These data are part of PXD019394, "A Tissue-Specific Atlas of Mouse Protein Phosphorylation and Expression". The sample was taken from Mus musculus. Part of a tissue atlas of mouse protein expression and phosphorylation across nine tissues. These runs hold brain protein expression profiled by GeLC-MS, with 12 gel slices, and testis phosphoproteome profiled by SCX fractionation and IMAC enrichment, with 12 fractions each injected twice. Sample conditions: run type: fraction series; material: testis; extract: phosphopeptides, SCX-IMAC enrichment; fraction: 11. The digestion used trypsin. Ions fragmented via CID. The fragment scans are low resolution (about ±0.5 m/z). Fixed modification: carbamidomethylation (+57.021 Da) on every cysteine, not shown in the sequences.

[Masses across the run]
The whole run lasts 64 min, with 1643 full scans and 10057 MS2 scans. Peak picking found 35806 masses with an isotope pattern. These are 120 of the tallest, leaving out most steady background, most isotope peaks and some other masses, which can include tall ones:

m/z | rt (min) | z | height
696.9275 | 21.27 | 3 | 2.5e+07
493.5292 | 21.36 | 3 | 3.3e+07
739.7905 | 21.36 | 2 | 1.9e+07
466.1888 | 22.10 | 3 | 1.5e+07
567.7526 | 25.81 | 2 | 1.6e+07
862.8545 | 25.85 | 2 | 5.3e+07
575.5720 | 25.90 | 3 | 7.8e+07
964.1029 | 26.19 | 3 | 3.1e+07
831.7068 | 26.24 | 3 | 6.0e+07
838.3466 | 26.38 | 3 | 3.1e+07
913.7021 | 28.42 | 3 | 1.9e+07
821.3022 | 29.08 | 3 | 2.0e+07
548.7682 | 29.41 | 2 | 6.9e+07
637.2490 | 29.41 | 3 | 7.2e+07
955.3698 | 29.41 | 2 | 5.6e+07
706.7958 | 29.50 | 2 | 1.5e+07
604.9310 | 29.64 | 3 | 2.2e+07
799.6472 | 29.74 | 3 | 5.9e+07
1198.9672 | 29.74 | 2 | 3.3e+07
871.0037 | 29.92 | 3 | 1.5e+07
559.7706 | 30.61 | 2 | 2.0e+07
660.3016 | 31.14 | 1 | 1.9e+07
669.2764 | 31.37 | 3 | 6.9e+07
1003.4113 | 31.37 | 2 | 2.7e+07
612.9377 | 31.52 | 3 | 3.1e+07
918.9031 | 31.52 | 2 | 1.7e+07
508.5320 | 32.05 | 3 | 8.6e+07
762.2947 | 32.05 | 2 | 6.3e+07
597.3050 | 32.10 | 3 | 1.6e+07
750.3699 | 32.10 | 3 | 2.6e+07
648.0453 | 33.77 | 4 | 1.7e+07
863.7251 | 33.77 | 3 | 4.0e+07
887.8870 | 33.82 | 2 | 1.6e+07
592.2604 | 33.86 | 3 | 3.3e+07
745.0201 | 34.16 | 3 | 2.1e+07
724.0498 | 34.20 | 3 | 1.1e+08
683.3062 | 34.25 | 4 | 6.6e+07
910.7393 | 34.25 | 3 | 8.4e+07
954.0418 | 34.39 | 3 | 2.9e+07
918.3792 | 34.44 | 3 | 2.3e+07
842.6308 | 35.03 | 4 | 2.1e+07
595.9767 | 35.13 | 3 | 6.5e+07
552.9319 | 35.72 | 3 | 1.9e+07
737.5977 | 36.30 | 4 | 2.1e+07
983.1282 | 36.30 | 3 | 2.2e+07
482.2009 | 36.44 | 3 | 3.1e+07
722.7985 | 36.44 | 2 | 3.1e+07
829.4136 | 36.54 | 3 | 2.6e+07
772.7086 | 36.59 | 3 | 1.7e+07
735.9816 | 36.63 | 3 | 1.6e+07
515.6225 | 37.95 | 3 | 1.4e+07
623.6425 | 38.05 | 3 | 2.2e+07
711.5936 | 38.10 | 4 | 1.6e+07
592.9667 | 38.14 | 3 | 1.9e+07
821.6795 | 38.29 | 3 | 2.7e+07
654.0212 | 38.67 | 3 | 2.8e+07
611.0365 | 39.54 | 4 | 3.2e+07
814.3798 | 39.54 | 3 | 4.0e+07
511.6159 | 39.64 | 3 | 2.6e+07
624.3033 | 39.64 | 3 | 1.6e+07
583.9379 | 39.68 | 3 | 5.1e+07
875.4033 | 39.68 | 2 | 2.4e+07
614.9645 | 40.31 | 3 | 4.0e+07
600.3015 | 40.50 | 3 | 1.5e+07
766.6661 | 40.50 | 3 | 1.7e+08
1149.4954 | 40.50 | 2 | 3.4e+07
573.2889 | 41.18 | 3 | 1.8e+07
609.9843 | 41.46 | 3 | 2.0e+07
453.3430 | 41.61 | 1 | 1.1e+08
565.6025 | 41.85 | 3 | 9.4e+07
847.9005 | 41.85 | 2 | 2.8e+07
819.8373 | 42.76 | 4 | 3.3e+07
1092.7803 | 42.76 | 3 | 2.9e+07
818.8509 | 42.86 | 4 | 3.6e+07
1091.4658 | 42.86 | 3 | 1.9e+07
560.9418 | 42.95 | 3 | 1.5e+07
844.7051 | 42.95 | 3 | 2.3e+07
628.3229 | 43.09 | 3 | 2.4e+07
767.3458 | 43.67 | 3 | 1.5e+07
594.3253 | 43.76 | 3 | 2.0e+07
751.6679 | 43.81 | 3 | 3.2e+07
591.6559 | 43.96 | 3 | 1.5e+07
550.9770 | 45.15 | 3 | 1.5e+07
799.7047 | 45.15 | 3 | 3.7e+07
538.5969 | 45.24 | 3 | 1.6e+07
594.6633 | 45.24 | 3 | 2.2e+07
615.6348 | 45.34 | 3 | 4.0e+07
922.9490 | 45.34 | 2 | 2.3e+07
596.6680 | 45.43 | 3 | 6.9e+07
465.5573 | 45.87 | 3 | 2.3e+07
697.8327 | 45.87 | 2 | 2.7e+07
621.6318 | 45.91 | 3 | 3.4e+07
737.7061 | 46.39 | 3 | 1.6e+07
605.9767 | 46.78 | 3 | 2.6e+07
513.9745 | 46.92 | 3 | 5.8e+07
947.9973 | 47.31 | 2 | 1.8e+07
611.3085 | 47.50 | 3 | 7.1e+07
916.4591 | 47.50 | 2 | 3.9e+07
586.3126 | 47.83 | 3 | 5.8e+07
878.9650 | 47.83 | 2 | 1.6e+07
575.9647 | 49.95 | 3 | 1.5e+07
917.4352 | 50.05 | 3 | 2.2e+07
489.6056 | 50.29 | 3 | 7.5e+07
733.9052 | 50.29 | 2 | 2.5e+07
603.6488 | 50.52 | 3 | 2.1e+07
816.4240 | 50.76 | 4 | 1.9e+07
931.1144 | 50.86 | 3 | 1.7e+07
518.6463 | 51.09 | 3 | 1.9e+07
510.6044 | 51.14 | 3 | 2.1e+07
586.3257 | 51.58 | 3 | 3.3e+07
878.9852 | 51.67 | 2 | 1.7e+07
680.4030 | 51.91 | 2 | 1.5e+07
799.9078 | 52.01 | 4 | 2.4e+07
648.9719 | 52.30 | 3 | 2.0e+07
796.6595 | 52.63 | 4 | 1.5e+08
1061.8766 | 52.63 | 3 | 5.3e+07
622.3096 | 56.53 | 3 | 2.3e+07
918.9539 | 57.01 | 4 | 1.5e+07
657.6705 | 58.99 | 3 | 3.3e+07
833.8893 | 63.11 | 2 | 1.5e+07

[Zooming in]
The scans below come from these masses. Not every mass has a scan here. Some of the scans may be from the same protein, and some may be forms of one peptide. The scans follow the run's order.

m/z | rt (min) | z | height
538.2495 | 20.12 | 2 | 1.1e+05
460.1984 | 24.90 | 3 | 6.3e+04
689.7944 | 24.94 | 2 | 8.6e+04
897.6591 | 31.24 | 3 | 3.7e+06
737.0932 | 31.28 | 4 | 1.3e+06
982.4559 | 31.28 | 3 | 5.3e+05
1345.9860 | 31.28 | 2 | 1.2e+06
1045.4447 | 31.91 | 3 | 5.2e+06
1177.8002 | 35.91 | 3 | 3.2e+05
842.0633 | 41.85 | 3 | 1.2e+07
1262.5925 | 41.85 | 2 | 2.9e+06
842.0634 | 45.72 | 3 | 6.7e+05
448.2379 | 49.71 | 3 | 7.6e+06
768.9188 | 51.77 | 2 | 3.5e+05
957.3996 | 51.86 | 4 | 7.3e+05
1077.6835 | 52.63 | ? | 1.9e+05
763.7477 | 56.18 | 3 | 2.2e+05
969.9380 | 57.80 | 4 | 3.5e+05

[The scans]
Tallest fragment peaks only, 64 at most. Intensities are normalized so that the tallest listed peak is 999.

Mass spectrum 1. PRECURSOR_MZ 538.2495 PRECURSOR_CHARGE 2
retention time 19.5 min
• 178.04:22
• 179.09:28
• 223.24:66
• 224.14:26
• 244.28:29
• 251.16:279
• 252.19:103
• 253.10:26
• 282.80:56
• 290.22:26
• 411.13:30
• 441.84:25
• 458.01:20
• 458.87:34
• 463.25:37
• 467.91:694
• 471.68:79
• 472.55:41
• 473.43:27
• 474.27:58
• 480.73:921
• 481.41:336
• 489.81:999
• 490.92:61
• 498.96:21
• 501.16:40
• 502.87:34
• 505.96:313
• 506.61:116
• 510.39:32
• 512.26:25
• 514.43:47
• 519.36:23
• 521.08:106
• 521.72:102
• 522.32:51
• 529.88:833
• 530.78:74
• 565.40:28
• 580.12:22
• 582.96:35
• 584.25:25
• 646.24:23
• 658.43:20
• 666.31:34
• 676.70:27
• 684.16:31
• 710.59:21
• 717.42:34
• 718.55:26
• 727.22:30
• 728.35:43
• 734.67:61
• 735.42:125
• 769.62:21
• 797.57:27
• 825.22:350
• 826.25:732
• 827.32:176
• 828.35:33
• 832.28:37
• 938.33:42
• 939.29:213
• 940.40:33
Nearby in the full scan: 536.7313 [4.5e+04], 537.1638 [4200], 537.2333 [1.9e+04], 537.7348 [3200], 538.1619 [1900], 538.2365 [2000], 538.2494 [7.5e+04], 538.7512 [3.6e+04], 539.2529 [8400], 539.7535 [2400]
Proposed peptides:
#1 HLGNAATS[Phospho]PK, probability 0.85
#2 HLGNAAT[Phospho]SPK, probability 0.05
Localization is not certain.
Protein: Zinc finger CCCH domain-containing protein 8 (Zc3h8, Q9JJ48)
Fragment annotation under the best match:
y8 825.22
b2 251.16
a2 223.24
y9 938.33
b8 832.28
y3 411.13
y2 244.28
b3-H2O 290.22
y4 512.26

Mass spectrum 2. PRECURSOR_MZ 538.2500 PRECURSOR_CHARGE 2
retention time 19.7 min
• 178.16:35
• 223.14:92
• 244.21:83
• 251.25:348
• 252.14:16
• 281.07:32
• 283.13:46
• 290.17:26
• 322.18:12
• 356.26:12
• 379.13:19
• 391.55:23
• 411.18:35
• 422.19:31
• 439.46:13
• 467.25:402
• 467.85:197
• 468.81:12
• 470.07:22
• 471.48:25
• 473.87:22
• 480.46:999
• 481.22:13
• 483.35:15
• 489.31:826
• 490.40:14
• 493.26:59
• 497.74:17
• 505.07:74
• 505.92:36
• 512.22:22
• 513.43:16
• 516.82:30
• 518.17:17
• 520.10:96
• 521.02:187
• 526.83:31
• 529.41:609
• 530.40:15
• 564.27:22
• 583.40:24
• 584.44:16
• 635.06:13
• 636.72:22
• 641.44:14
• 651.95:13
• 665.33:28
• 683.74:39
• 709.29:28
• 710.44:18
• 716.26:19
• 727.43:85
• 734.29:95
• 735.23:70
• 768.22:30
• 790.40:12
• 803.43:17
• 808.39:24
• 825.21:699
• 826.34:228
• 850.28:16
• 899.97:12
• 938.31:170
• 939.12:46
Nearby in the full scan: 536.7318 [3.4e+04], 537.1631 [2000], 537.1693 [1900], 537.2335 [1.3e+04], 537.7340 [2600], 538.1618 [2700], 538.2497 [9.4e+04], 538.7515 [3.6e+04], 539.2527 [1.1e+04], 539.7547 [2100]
The same precursor as scan 1 and at about the same time. Recurring here: scan 1's b2, y2, y3, y4, y8 and y9.
Proposed peptides:
#1 HLGNAATS[Phospho]PK, probability 0.98
Protein: Zinc finger CCCH domain-containing protein 8 (Zc3h8, Q9JJ48)
Fragment annotation:
p-H3PO4^2 489.31
y8 825.21
p-H2O^2 529.41
b2 251.25
y8 iso1 826.34
y9 938.31
b8-H3PO4 734.29
a2 223.14
y8-H3PO4 727.43
y2 244.21
b5 493.26
y9 iso1 939.12
y3 411.18
b4 422.19
y7 768.22
b7 665.33
b3-H2O 290.17
y5 583.40
y8-NH3 808.39
b6 564.27
y4 512.22

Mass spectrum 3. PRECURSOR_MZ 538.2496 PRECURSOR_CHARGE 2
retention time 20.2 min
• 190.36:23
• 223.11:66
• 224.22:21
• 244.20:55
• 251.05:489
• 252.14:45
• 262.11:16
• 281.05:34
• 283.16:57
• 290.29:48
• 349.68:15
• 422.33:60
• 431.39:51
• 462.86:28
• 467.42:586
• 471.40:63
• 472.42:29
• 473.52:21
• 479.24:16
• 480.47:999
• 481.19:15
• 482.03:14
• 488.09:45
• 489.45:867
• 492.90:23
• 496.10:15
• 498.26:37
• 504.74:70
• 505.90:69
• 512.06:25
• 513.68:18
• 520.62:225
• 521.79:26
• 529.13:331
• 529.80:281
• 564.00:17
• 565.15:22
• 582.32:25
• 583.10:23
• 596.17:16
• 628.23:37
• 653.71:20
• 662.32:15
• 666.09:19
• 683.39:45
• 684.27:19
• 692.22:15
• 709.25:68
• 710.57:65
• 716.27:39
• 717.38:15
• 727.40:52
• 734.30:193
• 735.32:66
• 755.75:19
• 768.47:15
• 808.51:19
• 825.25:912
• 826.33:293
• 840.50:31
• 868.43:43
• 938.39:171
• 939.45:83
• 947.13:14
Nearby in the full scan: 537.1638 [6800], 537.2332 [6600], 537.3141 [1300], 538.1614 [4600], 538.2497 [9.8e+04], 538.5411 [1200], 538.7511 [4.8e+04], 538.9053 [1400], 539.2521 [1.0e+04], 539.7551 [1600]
The same precursor as scan 1. Shared peaks include scan 1's b2, y2, y4, y8 and y9.
Proposed peptides:
#1 HLGNAATS[Phospho]PK, probability 0.80
#2 HLGNAAT[Phospho]SPK, probability 0.15
Localization is not certain.
Protein: Zinc finger CCCH domain-containing protein 8 (Zc3h8, Q9JJ48)
Fragment annotation under the best match:
y8 825.25
p-H3PO4^2 489.45
b2 251.05
p-H2O^2 529.13
y8 iso1 826.33
b8-H3PO4 734.30
y9 938.39
y9 iso1 939.45
a2 223.11
b8-H3PO4 iso1 735.32
b4 422.33
y2 244.20
y8-H3PO4 727.40
y9-H3PO4 840.50
y4 512.06
y5-H2O 565.15

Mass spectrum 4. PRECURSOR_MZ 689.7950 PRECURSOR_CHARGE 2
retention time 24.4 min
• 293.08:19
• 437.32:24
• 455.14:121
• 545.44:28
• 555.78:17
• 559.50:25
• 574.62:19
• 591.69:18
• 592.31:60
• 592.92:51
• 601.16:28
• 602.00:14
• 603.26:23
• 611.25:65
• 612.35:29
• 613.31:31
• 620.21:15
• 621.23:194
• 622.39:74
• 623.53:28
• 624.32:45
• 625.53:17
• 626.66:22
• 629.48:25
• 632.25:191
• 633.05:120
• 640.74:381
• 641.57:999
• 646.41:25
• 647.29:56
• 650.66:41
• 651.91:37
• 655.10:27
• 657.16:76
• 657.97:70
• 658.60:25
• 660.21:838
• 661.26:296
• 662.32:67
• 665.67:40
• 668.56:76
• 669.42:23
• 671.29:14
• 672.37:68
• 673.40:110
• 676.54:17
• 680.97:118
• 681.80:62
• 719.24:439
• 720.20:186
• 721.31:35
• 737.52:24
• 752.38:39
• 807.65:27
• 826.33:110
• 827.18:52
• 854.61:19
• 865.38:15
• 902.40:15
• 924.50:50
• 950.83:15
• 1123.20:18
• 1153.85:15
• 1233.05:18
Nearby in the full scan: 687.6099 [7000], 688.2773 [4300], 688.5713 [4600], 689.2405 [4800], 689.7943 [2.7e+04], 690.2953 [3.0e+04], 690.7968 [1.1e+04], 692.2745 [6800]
Proposed peptides:
#1 MRDAADPS[Phospho]PPNK, probability 0.99
Protein: WW domain-containing adapter protein with coiled-coil (Wac, Q924H7)
Fragment annotation:
b6 660.21
y6 719.24
p-H3PO4^2 640.74
b6 iso1 661.26
y6-H3PO4 621.23
a6 632.25
y6 iso1 720.20
y4 455.14
p-H2O^2 680.97
b8-H3PO4 826.33
b8-H3PO4 iso1 827.18
y11^2 624.32
y4-H2O 437.32

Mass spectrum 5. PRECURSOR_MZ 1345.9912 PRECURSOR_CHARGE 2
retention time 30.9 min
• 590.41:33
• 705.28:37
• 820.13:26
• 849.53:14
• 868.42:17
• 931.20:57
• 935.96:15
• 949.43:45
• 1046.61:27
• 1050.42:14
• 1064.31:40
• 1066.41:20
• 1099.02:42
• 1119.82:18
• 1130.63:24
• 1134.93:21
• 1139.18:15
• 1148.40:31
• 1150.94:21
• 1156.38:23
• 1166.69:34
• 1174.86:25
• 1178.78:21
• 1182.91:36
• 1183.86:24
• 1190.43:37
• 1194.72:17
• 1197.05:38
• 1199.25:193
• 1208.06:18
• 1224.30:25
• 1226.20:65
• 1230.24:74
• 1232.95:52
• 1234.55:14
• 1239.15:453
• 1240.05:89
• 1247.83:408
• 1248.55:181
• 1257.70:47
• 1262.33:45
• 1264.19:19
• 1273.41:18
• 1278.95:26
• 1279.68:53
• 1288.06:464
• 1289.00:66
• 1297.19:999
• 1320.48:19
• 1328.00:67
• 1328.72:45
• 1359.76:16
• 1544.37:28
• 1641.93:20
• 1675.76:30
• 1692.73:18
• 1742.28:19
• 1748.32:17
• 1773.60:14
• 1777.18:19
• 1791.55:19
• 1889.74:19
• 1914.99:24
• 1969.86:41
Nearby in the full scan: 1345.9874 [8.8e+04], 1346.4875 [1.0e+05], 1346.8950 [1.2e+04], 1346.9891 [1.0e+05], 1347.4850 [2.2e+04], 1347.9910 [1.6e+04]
Proposed peptides:
#1 NLAKPGVTST[Phospho]S[Phospho]DS[Phospho]EDEDDQEGEK, probability 0.40
#2 NLAKPGVTS[Phospho]TS[Phospho]DS[Phospho]EDEDDQEGEK, probability 0.25
#3 NLAKPGVT[Phospho]STS[Phospho]DS[Phospho]EDEDDQEGEK, probability 0.10
#4 NLAKPGVT[Phospho]S[Phospho]TSDS[Phospho]EDEDDQEGEK, probability 0.05
Localization is not certain.
Protein: PC4 and SFRS1-interacting protein (Psip1, Q99JF8)
Fragment annotation under the best match:
p-H3PO4^2 1297.19
b11-NH3 or b21-H2O^2 1199.25
y8-H2O 931.20
y8 949.43
y11-H3PO4 1262.33
y9 1064.31
y20^2 1197.05
y6 705.28
y5 590.41
y13-H3PO4 1544.37
y7 820.13
b19-H3PO4^2 1066.41
b16-H3PO4 1773.60

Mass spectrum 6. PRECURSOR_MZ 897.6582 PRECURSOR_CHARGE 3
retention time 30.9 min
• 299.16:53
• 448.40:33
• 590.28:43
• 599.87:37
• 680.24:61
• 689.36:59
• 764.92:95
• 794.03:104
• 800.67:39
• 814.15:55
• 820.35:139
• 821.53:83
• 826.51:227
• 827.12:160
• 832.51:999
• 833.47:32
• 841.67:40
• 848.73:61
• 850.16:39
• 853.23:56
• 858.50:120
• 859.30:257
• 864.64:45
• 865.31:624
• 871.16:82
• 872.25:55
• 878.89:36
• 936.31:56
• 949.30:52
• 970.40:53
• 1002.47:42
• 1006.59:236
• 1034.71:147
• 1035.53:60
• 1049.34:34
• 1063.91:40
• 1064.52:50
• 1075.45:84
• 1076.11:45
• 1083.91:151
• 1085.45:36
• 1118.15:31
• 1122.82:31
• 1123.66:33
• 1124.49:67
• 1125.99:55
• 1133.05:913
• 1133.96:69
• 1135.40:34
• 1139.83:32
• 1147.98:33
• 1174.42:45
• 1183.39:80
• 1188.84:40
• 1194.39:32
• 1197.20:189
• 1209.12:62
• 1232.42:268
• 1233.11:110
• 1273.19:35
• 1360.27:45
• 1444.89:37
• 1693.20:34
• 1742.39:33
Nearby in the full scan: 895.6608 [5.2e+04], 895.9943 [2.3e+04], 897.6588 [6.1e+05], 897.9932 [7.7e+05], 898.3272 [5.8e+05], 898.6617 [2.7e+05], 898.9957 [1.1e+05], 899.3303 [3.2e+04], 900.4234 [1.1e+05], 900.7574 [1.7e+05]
Proposed peptides:
#1 NLAKPGVTS[Phospho]TS[Phospho]DS[Phospho]EDEDDQEGEK, probability 0.35
#2 NLAKPGVT[Phospho]STS[Phospho]DS[Phospho]EDEDDQEGEK, probability 0.30
#3 NLAKPGVTS[Phospho]T[Phospho]SDS[Phospho]EDEDDQEGEK, probability 0.05
#4 NLAKPGVTST[Phospho]S[Phospho]DS[Phospho]EDEDDQEGEK, probability 0.05
Localization is not certain.
Protein: PC4 and SFRS1-interacting protein (Psip1, Q99JF8), if the peptide is right
Fragment annotation under the best match:
y19^2 1133.05
p-H3PO4^3 865.31
y21^2 1232.42
y16^2 1006.59
y20^2 1197.20
y22-H3PO4^3 827.12
y19-H3PO4^2 1083.91
y7 820.35
y18-H2O^2 1075.45
y7 iso1 821.53
y21-H3PO4^2 1183.39
y12-H3PO4^2 689.36
b16^2 936.31
b3 299.16
y8 949.30
y9 1064.52
y11 1360.27
y5 590.28
b18-H3PO4^2 1002.47
b11-H2O^2 599.87
b22^2 1273.19
b10 1049.34
y20-H3PO4^2 1147.98

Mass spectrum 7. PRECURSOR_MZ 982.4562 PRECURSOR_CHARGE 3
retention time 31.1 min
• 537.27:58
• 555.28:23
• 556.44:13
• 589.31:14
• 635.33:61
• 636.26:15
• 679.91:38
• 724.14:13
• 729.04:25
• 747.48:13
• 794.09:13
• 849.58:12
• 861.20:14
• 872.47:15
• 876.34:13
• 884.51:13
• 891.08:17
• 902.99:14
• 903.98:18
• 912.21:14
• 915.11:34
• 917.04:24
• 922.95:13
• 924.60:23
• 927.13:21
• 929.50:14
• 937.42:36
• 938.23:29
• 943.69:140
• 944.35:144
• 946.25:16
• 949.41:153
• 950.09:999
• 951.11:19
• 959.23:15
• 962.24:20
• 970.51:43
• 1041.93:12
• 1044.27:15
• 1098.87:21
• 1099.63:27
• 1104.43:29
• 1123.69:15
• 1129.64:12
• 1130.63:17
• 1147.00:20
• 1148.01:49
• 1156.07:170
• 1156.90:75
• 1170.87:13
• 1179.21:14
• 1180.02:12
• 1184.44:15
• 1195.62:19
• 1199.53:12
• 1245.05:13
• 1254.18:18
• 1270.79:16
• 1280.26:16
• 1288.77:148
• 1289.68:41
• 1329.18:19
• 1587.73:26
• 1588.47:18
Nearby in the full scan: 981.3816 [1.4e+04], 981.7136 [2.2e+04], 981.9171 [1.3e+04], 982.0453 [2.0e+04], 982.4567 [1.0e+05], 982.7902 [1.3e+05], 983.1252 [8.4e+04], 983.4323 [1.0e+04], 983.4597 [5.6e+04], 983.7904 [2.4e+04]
Proposed peptides:
#1 [Gln->pyro-Glu]-QGPVSHSATQQPVTADKQQSHDPVS[Phospho]PR, probability 0.85
Protein: WW domain-containing adapter protein with coiled-coil (Wac, Q924H7)
Fragment annotation:
p-H3PO4^3 950.09
b22^2 1156.07
b25-H3PO4^2 1288.77
y5 635.33
y5-H3PO4 537.27
y11^2 679.91
b11 1104.43
b16 1587.73
b26^3 924.60
b21^2 1098.87
y5 iso1 636.26

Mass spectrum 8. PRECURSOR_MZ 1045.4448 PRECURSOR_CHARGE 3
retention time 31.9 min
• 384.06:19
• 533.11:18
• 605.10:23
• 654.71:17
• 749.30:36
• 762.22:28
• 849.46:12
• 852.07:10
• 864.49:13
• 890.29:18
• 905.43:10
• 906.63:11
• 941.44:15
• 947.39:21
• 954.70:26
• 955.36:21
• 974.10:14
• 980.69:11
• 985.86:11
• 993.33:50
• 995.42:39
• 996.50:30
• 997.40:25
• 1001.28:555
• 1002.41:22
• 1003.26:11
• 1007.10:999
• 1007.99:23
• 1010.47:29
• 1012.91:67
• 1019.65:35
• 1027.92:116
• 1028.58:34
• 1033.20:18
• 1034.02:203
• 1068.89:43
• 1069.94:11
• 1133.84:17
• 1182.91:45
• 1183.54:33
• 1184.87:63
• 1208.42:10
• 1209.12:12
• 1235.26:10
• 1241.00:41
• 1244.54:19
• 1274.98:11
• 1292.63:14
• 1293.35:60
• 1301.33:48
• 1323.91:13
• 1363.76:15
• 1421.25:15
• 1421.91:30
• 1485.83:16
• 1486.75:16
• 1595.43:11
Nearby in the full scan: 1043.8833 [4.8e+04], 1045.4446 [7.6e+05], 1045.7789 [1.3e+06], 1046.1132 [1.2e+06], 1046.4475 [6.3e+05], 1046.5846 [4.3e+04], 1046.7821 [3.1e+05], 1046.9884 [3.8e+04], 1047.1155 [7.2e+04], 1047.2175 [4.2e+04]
Proposed peptides:
#1 QSNASS[Phospho]DVEVEEKETNVSKEDTDQEEK, probability 0.80
#2 QSNAS[Phospho]SDVEVEEKETNVSKEDTDQEEK, probability 0.15
#3 QS[Phospho]NASSDVEVEEKETNVSKEDTDQEEK, probability 0.05
Localization is not certain.
Protein: PC4 and SFRS1-interacting protein (Psip1, Q99JF8)
Fragment annotation under the best match:
b18^2 1007.10
p-H3PO4^3 1012.91
y8 993.33
y20^2 1182.91
y18^2 1068.89
y21^2 1241.00
y6 749.30
y17^2 1019.65
y17-H2O^2 1010.47
y13^2 762.22

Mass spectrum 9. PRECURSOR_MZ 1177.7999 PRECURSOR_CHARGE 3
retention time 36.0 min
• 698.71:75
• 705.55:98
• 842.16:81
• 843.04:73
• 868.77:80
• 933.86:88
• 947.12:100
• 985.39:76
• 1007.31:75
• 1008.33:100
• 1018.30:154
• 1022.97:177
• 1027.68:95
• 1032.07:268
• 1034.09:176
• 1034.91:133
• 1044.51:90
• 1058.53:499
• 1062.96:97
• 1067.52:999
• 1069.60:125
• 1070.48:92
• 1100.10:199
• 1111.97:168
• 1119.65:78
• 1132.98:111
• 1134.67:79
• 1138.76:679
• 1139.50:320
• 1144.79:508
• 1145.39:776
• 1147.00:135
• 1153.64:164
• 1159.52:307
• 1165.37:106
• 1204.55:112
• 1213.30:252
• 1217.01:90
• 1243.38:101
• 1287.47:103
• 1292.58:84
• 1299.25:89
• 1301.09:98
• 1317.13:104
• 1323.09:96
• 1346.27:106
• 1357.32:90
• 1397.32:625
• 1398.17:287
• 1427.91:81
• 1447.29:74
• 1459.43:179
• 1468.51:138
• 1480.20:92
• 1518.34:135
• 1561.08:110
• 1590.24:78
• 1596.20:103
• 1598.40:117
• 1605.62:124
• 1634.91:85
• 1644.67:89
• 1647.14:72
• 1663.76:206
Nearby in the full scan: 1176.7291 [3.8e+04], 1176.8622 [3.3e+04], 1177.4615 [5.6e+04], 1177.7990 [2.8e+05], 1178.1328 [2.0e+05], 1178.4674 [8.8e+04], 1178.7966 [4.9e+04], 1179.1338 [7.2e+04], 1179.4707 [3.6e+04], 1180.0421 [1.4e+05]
Proposed peptides:
#1 KRSDCDSEEMEAES[Phospho]GTGLAPGSSPSQCSVS[Phospho]PK isolated at M+1, probability 0.30
#2 KRSDCDSEEMEAESGT[Phospho]GLAPGSSPSQCSVS[Phospho]PK isolated at M+1, probability 0.10
#3 KRSDCDSEEMEAES[Phospho]GTGLAPGSSPSQCS[Phospho]VSPK isolated at M+1, probability 0.10
#4 KRSDCDSEEMEAES[Phospho]GTGLAPGSSPS[Phospho]QCSVSPK isolated at M+1, probability 0.05
Localization is not certain.
Protein: Aprataxin (Aptx, Q7TQC5), if the peptide is right
Fragment annotation under the best match:
b19^2 1067.52
b22-H3PO4^2 1138.76
y13 1397.32
p-H3PO4^3 1144.79
y10-H3PO4 or b19-H2O^2 1058.53
y13 iso1 1398.17
b18^2 1032.07
b18-H2O^2 1022.97
b19-H3PO4^2 1018.30
y14 1468.51
y22^2 1147.00
y9 1069.60
b29^2 1561.08
y11 1243.38
b16^2 947.12
y9 iso1 1070.48
y25-H3PO4^2 1292.58
y31^3 1134.67

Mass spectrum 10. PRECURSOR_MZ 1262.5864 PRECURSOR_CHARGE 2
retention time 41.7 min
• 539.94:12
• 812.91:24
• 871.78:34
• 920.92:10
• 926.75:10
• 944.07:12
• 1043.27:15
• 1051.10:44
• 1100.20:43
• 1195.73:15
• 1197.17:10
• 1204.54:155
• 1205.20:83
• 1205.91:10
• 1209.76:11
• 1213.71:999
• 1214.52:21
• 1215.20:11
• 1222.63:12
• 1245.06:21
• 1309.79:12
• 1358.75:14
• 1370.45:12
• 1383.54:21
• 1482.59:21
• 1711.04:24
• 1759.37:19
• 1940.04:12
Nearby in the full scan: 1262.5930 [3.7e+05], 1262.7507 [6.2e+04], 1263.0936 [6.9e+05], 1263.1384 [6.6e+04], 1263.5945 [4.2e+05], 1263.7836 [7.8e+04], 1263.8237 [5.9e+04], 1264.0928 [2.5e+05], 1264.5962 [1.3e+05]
Proposed peptides:
#1 [Gln->pyro-Glu]-QVDTEEAGMVTAATASNVKAS[Phospho]PKR, probability 0.65
#2 [Gln->pyro-Glu]-QVDTEEAGMVTAATAS[Phospho]NVKASPKR, probability 0.15
#3 [Gln->pyro-Glu]-QVDTEEAGMVTAAT[Phospho]ASNVKASPKR, probability 0.05
Localization is not certain.
Protein: PC4 and SFRS1-interacting protein (Psip1, Q99JF8)
Fragment annotation under the best match:
p-H3PO4^2 1213.71
y21-H3PO4^2 1051.10
y21^2 1100.20
y18-H3PO4^2 871.78
b8 812.91
y14-H3PO4 1383.54
y15-H3PO4 1482.59
b10 1043.27
b9 944.07
y5-H3PO4 539.94
b12 1215.20

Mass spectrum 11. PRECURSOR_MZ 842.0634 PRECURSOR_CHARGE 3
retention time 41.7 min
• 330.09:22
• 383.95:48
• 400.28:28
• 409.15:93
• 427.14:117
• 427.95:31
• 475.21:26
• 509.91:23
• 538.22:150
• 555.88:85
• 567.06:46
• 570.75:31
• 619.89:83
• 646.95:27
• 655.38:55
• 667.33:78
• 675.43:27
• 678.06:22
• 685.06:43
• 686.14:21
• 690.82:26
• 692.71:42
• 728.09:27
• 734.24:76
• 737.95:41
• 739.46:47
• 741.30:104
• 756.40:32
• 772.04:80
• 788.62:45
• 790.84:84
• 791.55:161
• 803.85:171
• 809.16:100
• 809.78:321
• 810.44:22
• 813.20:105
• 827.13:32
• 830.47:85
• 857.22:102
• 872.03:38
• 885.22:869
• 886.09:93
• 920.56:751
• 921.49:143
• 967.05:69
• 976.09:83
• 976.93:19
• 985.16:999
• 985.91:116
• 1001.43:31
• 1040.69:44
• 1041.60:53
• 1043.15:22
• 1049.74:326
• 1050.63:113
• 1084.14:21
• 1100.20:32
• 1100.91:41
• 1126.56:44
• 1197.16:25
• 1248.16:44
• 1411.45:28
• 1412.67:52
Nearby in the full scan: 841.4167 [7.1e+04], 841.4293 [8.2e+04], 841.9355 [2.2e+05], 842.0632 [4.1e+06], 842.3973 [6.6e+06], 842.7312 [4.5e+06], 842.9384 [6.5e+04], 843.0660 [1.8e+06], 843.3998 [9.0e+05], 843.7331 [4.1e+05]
Proposed peptides:
#1 [Gln->pyro-Glu]-QVDTEEAGMVTAATASNVKAS[Phospho]PKR, probability 0.85
#2 [Gln->pyro-Glu]-QVDTEEAGMVTAAT[Phospho]ASNVKASPKR, probability 0.10
#3 [Gln->pyro-Glu]-QVDTEEAGMVTAATAS[Phospho]NVKASPKR, probability 0.05
Localization is not certain.
Protein: PC4 and SFRS1-interacting protein (Psip1, Q99JF8)
Fragment annotation under the best match:
y19^2 985.16
y17^2 885.22
y18^2 920.56
y20^2 1049.74
p-H3PO4^3 809.78
b5-H2O 538.22
b4 427.14
b8 813.20
y14^2 741.30
b4-H2O 409.15
b17^2 830.47
b5 555.88
y15^2 790.84
y19-H2O^2 976.09
y11^2 619.89
y12^2 655.38
y4 567.06
y21^2 1100.20
b7 756.40
y11-H3PO4^2 570.75
b4 iso1 427.95
y3 400.28
y13^2 690.82
b10 1043.15

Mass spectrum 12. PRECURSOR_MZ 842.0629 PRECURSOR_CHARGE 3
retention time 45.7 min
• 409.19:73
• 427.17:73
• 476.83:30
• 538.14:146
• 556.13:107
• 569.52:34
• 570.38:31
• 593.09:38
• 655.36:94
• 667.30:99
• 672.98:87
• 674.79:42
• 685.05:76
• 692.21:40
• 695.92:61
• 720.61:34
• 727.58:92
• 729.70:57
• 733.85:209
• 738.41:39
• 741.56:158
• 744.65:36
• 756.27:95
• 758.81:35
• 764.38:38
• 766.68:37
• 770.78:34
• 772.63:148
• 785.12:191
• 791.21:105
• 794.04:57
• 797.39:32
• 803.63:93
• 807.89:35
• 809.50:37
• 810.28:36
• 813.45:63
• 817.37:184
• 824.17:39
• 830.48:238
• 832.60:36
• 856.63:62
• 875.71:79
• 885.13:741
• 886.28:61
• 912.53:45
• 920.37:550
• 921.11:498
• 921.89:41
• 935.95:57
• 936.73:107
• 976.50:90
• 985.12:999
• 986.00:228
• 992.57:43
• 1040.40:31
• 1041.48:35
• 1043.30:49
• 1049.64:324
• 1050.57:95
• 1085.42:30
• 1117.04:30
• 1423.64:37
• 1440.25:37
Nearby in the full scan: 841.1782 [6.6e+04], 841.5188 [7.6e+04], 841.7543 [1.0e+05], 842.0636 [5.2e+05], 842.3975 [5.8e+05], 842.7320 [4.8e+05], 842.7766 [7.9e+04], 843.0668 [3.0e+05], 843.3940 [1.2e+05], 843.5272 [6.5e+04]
The same precursor as scan 11, but 4 min later. Shared peaks include that scan's b17^2, y12^2, y14^2, y15^2, y17^2, y18^2, y19^2 and y20^2.
Proposed peptides:
#1 [Gln->pyro-Glu]-QVDTEEAGMVTAATASNVKAS[Phospho]PKR, probability 0.80
#2 [Gln->pyro-Glu]-QVDTEEAGMVTAATAS[Phospho]NVKASPKR, probability 0.15
Localization is not certain.
Protein: PC4 and SFRS1-interacting protein (Psip1, Q99JF8)
Fragment annotation under the best match:
y19^2 985.12
y17^2 885.13
y18^2 920.37
y20^2 1049.64
b17^2 830.48
y21^3 733.85
y14^2 741.56
b5-H2O 538.14
b5 556.13
y15^2 791.21
b6-H2O 667.30
b7 756.27
y12^2 655.36
b4-H2O 409.19
b4 427.17
b8 813.45
y16^2 856.63
y19-H3PO4^2 935.95
b10 1043.30
b16-H2O^2 764.38

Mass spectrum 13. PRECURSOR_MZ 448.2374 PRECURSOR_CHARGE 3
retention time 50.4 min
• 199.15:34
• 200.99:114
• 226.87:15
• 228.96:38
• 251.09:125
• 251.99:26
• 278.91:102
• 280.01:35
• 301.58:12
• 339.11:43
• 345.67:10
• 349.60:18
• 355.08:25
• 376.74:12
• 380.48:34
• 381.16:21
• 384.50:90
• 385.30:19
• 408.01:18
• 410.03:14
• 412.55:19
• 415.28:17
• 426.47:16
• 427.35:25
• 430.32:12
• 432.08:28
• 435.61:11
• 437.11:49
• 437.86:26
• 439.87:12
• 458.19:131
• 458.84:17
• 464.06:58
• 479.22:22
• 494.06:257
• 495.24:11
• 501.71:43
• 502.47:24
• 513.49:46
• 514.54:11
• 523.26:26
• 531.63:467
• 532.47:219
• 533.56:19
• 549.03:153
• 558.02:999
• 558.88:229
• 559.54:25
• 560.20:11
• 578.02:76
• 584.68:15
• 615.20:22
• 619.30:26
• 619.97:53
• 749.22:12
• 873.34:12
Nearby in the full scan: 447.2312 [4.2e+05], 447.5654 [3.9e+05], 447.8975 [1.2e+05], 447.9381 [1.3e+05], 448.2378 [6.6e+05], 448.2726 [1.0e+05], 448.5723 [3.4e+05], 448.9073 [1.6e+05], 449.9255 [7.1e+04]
Proposed peptides: none found

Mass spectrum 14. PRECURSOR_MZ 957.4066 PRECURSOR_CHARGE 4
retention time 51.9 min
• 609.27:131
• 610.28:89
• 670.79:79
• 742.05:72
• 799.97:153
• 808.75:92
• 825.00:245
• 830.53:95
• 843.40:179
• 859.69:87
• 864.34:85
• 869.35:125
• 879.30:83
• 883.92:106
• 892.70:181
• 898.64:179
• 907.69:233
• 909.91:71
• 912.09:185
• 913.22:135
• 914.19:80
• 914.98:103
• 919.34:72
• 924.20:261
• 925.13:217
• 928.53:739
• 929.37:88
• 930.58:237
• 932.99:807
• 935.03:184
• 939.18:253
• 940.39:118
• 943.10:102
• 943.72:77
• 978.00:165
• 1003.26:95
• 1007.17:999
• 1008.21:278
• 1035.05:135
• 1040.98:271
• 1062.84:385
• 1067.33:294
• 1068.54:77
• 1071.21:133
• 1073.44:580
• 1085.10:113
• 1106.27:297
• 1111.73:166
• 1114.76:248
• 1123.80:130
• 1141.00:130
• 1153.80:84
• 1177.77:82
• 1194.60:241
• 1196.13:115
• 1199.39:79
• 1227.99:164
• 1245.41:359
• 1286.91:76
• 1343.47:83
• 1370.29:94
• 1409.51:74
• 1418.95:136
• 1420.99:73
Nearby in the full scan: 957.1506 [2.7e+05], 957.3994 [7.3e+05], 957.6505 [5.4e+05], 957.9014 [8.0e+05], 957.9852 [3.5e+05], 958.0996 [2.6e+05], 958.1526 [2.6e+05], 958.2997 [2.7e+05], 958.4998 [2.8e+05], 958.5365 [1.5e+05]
Proposed peptides:
#1 SKDYDPYS[Phospho]DGETCSQGSEDNFDKELQQYIQAK isolated at M+1, probability 0.75
Protein: Zinc finger CCCH domain-containing protein 8 (Zc3h8, Q9JJ48), if the peptide is right
Fragment annotation:
y17^2 1007.17
p-H3PO4^4 932.99
y27^3 1073.44
y21^2 1245.41
y19^2 1114.76
y20^2 1194.60
b17-H3PO4^2 930.58
b14^2 843.40
y28^3 1111.73
b13^2 799.97
y18^2 1071.21
b5 609.27
b7 869.35
b12-H3PO4^2 670.79

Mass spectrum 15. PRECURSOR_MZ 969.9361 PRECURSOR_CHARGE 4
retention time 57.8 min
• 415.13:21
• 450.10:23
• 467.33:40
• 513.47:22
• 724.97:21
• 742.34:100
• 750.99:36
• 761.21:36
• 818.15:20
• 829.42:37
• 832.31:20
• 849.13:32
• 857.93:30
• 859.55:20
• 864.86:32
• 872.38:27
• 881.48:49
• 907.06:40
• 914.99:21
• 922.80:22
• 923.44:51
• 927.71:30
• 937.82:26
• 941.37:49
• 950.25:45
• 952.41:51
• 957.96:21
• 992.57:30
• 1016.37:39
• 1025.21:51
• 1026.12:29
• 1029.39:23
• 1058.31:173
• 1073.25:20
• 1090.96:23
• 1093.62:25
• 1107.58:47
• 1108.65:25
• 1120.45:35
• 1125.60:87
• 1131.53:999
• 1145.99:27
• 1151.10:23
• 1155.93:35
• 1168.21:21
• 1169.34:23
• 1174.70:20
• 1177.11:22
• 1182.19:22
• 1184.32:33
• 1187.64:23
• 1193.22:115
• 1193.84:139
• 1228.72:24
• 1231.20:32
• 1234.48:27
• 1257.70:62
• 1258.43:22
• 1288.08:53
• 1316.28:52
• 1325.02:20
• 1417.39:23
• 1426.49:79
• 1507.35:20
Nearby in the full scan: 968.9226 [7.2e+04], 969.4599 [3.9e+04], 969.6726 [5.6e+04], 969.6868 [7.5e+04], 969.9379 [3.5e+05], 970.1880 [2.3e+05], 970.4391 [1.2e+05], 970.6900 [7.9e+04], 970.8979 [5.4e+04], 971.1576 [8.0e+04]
Proposed peptides:
#1 LGQGEPTFMNSTVYHVPDVADMDCWPVSPEFGHR isolated at M+1, probability 0.70
#2 LGQGEPTFMN[Deamidated]STVYHVPDVADMDCWPVSPEFGHR, probability 0.15
A deamidated peptide is hard to tell from a heavier isotope of the unmodified one.
Protein: tRNA (34-2'-O)-methyltransferase regulator WDR6 (Wdr6, Q3TMH3)
Fragment annotation under the best match:
y29^3 1131.53
y18^2 or b10-NH3 1058.31
y31^3 1193.22
y6 742.34
y29-NH3^3 or y29-H2O^3 1125.60
y21^2 1257.70
y19^2 1107.58
y7 829.42

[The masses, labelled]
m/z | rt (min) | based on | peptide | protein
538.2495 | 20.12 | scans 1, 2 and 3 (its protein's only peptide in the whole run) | HLGNAATS[Phospho]PK | Zc3h8 (rests on one peptide)
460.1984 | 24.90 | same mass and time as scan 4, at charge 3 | MRDAADPS[Phospho]PPNK | Wac
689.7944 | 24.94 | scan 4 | MRDAADPS[Phospho]PPNK | Wac
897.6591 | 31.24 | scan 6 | NLAKPGVTS[Phospho]TS[Phospho]DS[Phospho]EDEDDQEGEK (only a guess) | Psip1, if the peptide is right
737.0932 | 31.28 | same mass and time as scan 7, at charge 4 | [Gln->pyro-Glu]-QGPVSHSATQQPVTADKQQSHDPVS[Phospho]PR | Wac
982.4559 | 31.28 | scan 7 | [Gln->pyro-Glu]-QGPVSHSATQQPVTADKQQSHDPVS[Phospho]PR | Wac
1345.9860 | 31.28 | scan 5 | NLAKPGVTST[Phospho]S[Phospho]DS[Phospho]EDEDDQEGEK (site uncertain) | Psip1
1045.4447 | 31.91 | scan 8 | QSNASS[Phospho]DVEVEEKETNVSKEDTDQEEK (site uncertain) | Psip1
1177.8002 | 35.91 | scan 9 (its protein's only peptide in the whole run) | KRSDCDSEEMEAES[Phospho]GTGLAPGSSPSQCSVS[Phospho]PK isolated at M+1 (only a guess) | Aptx, if the peptide is right (rests on one peptide)
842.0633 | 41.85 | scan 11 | [Gln->pyro-Glu]-QVDTEEAGMVTAATASNVKAS[Phospho]PKR (site uncertain) | Psip1
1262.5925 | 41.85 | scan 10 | [Gln->pyro-Glu]-QVDTEEAGMVTAATASNVKAS[Phospho]PKR (site uncertain) | Psip1
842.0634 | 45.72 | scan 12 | [Gln->pyro-Glu]-QVDTEEAGMVTAATASNVKAS[Phospho]PKR (site uncertain) | Psip1
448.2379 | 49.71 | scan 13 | unlabelled | -
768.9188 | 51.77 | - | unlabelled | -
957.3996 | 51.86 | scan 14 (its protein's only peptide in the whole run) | SKDYDPYS[Phospho]DGETCSQGSEDNFDKELQQYIQAK isolated at M+1 (uncertain) | Zc3h8, if the peptide is right (rests on one peptide)
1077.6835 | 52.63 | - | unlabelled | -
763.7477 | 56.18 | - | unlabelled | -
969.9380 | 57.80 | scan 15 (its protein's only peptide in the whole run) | LGQGEPTFMNSTVYHVPDVADMDCWPVSPEFGHR isolated at M+1 (uncertain) | Wdr6 (rests on one peptide)

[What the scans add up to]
- Scans 4 and 7: 2 peptides of WW domain-containing adapter protein with coiled-coil (Wac, Q924H7). These scans cover residues 46-57 and 487-513 of its 646 residues.
- Scans 5, 8, 10, 11 and 12: 3 peptides of PC4 and SFRS1-interacting protein (Psip1, Q99JF8). These scans cover residues 101-127, 156-179 and 262-284 of its 528 residues. Scan 6 may belong here too.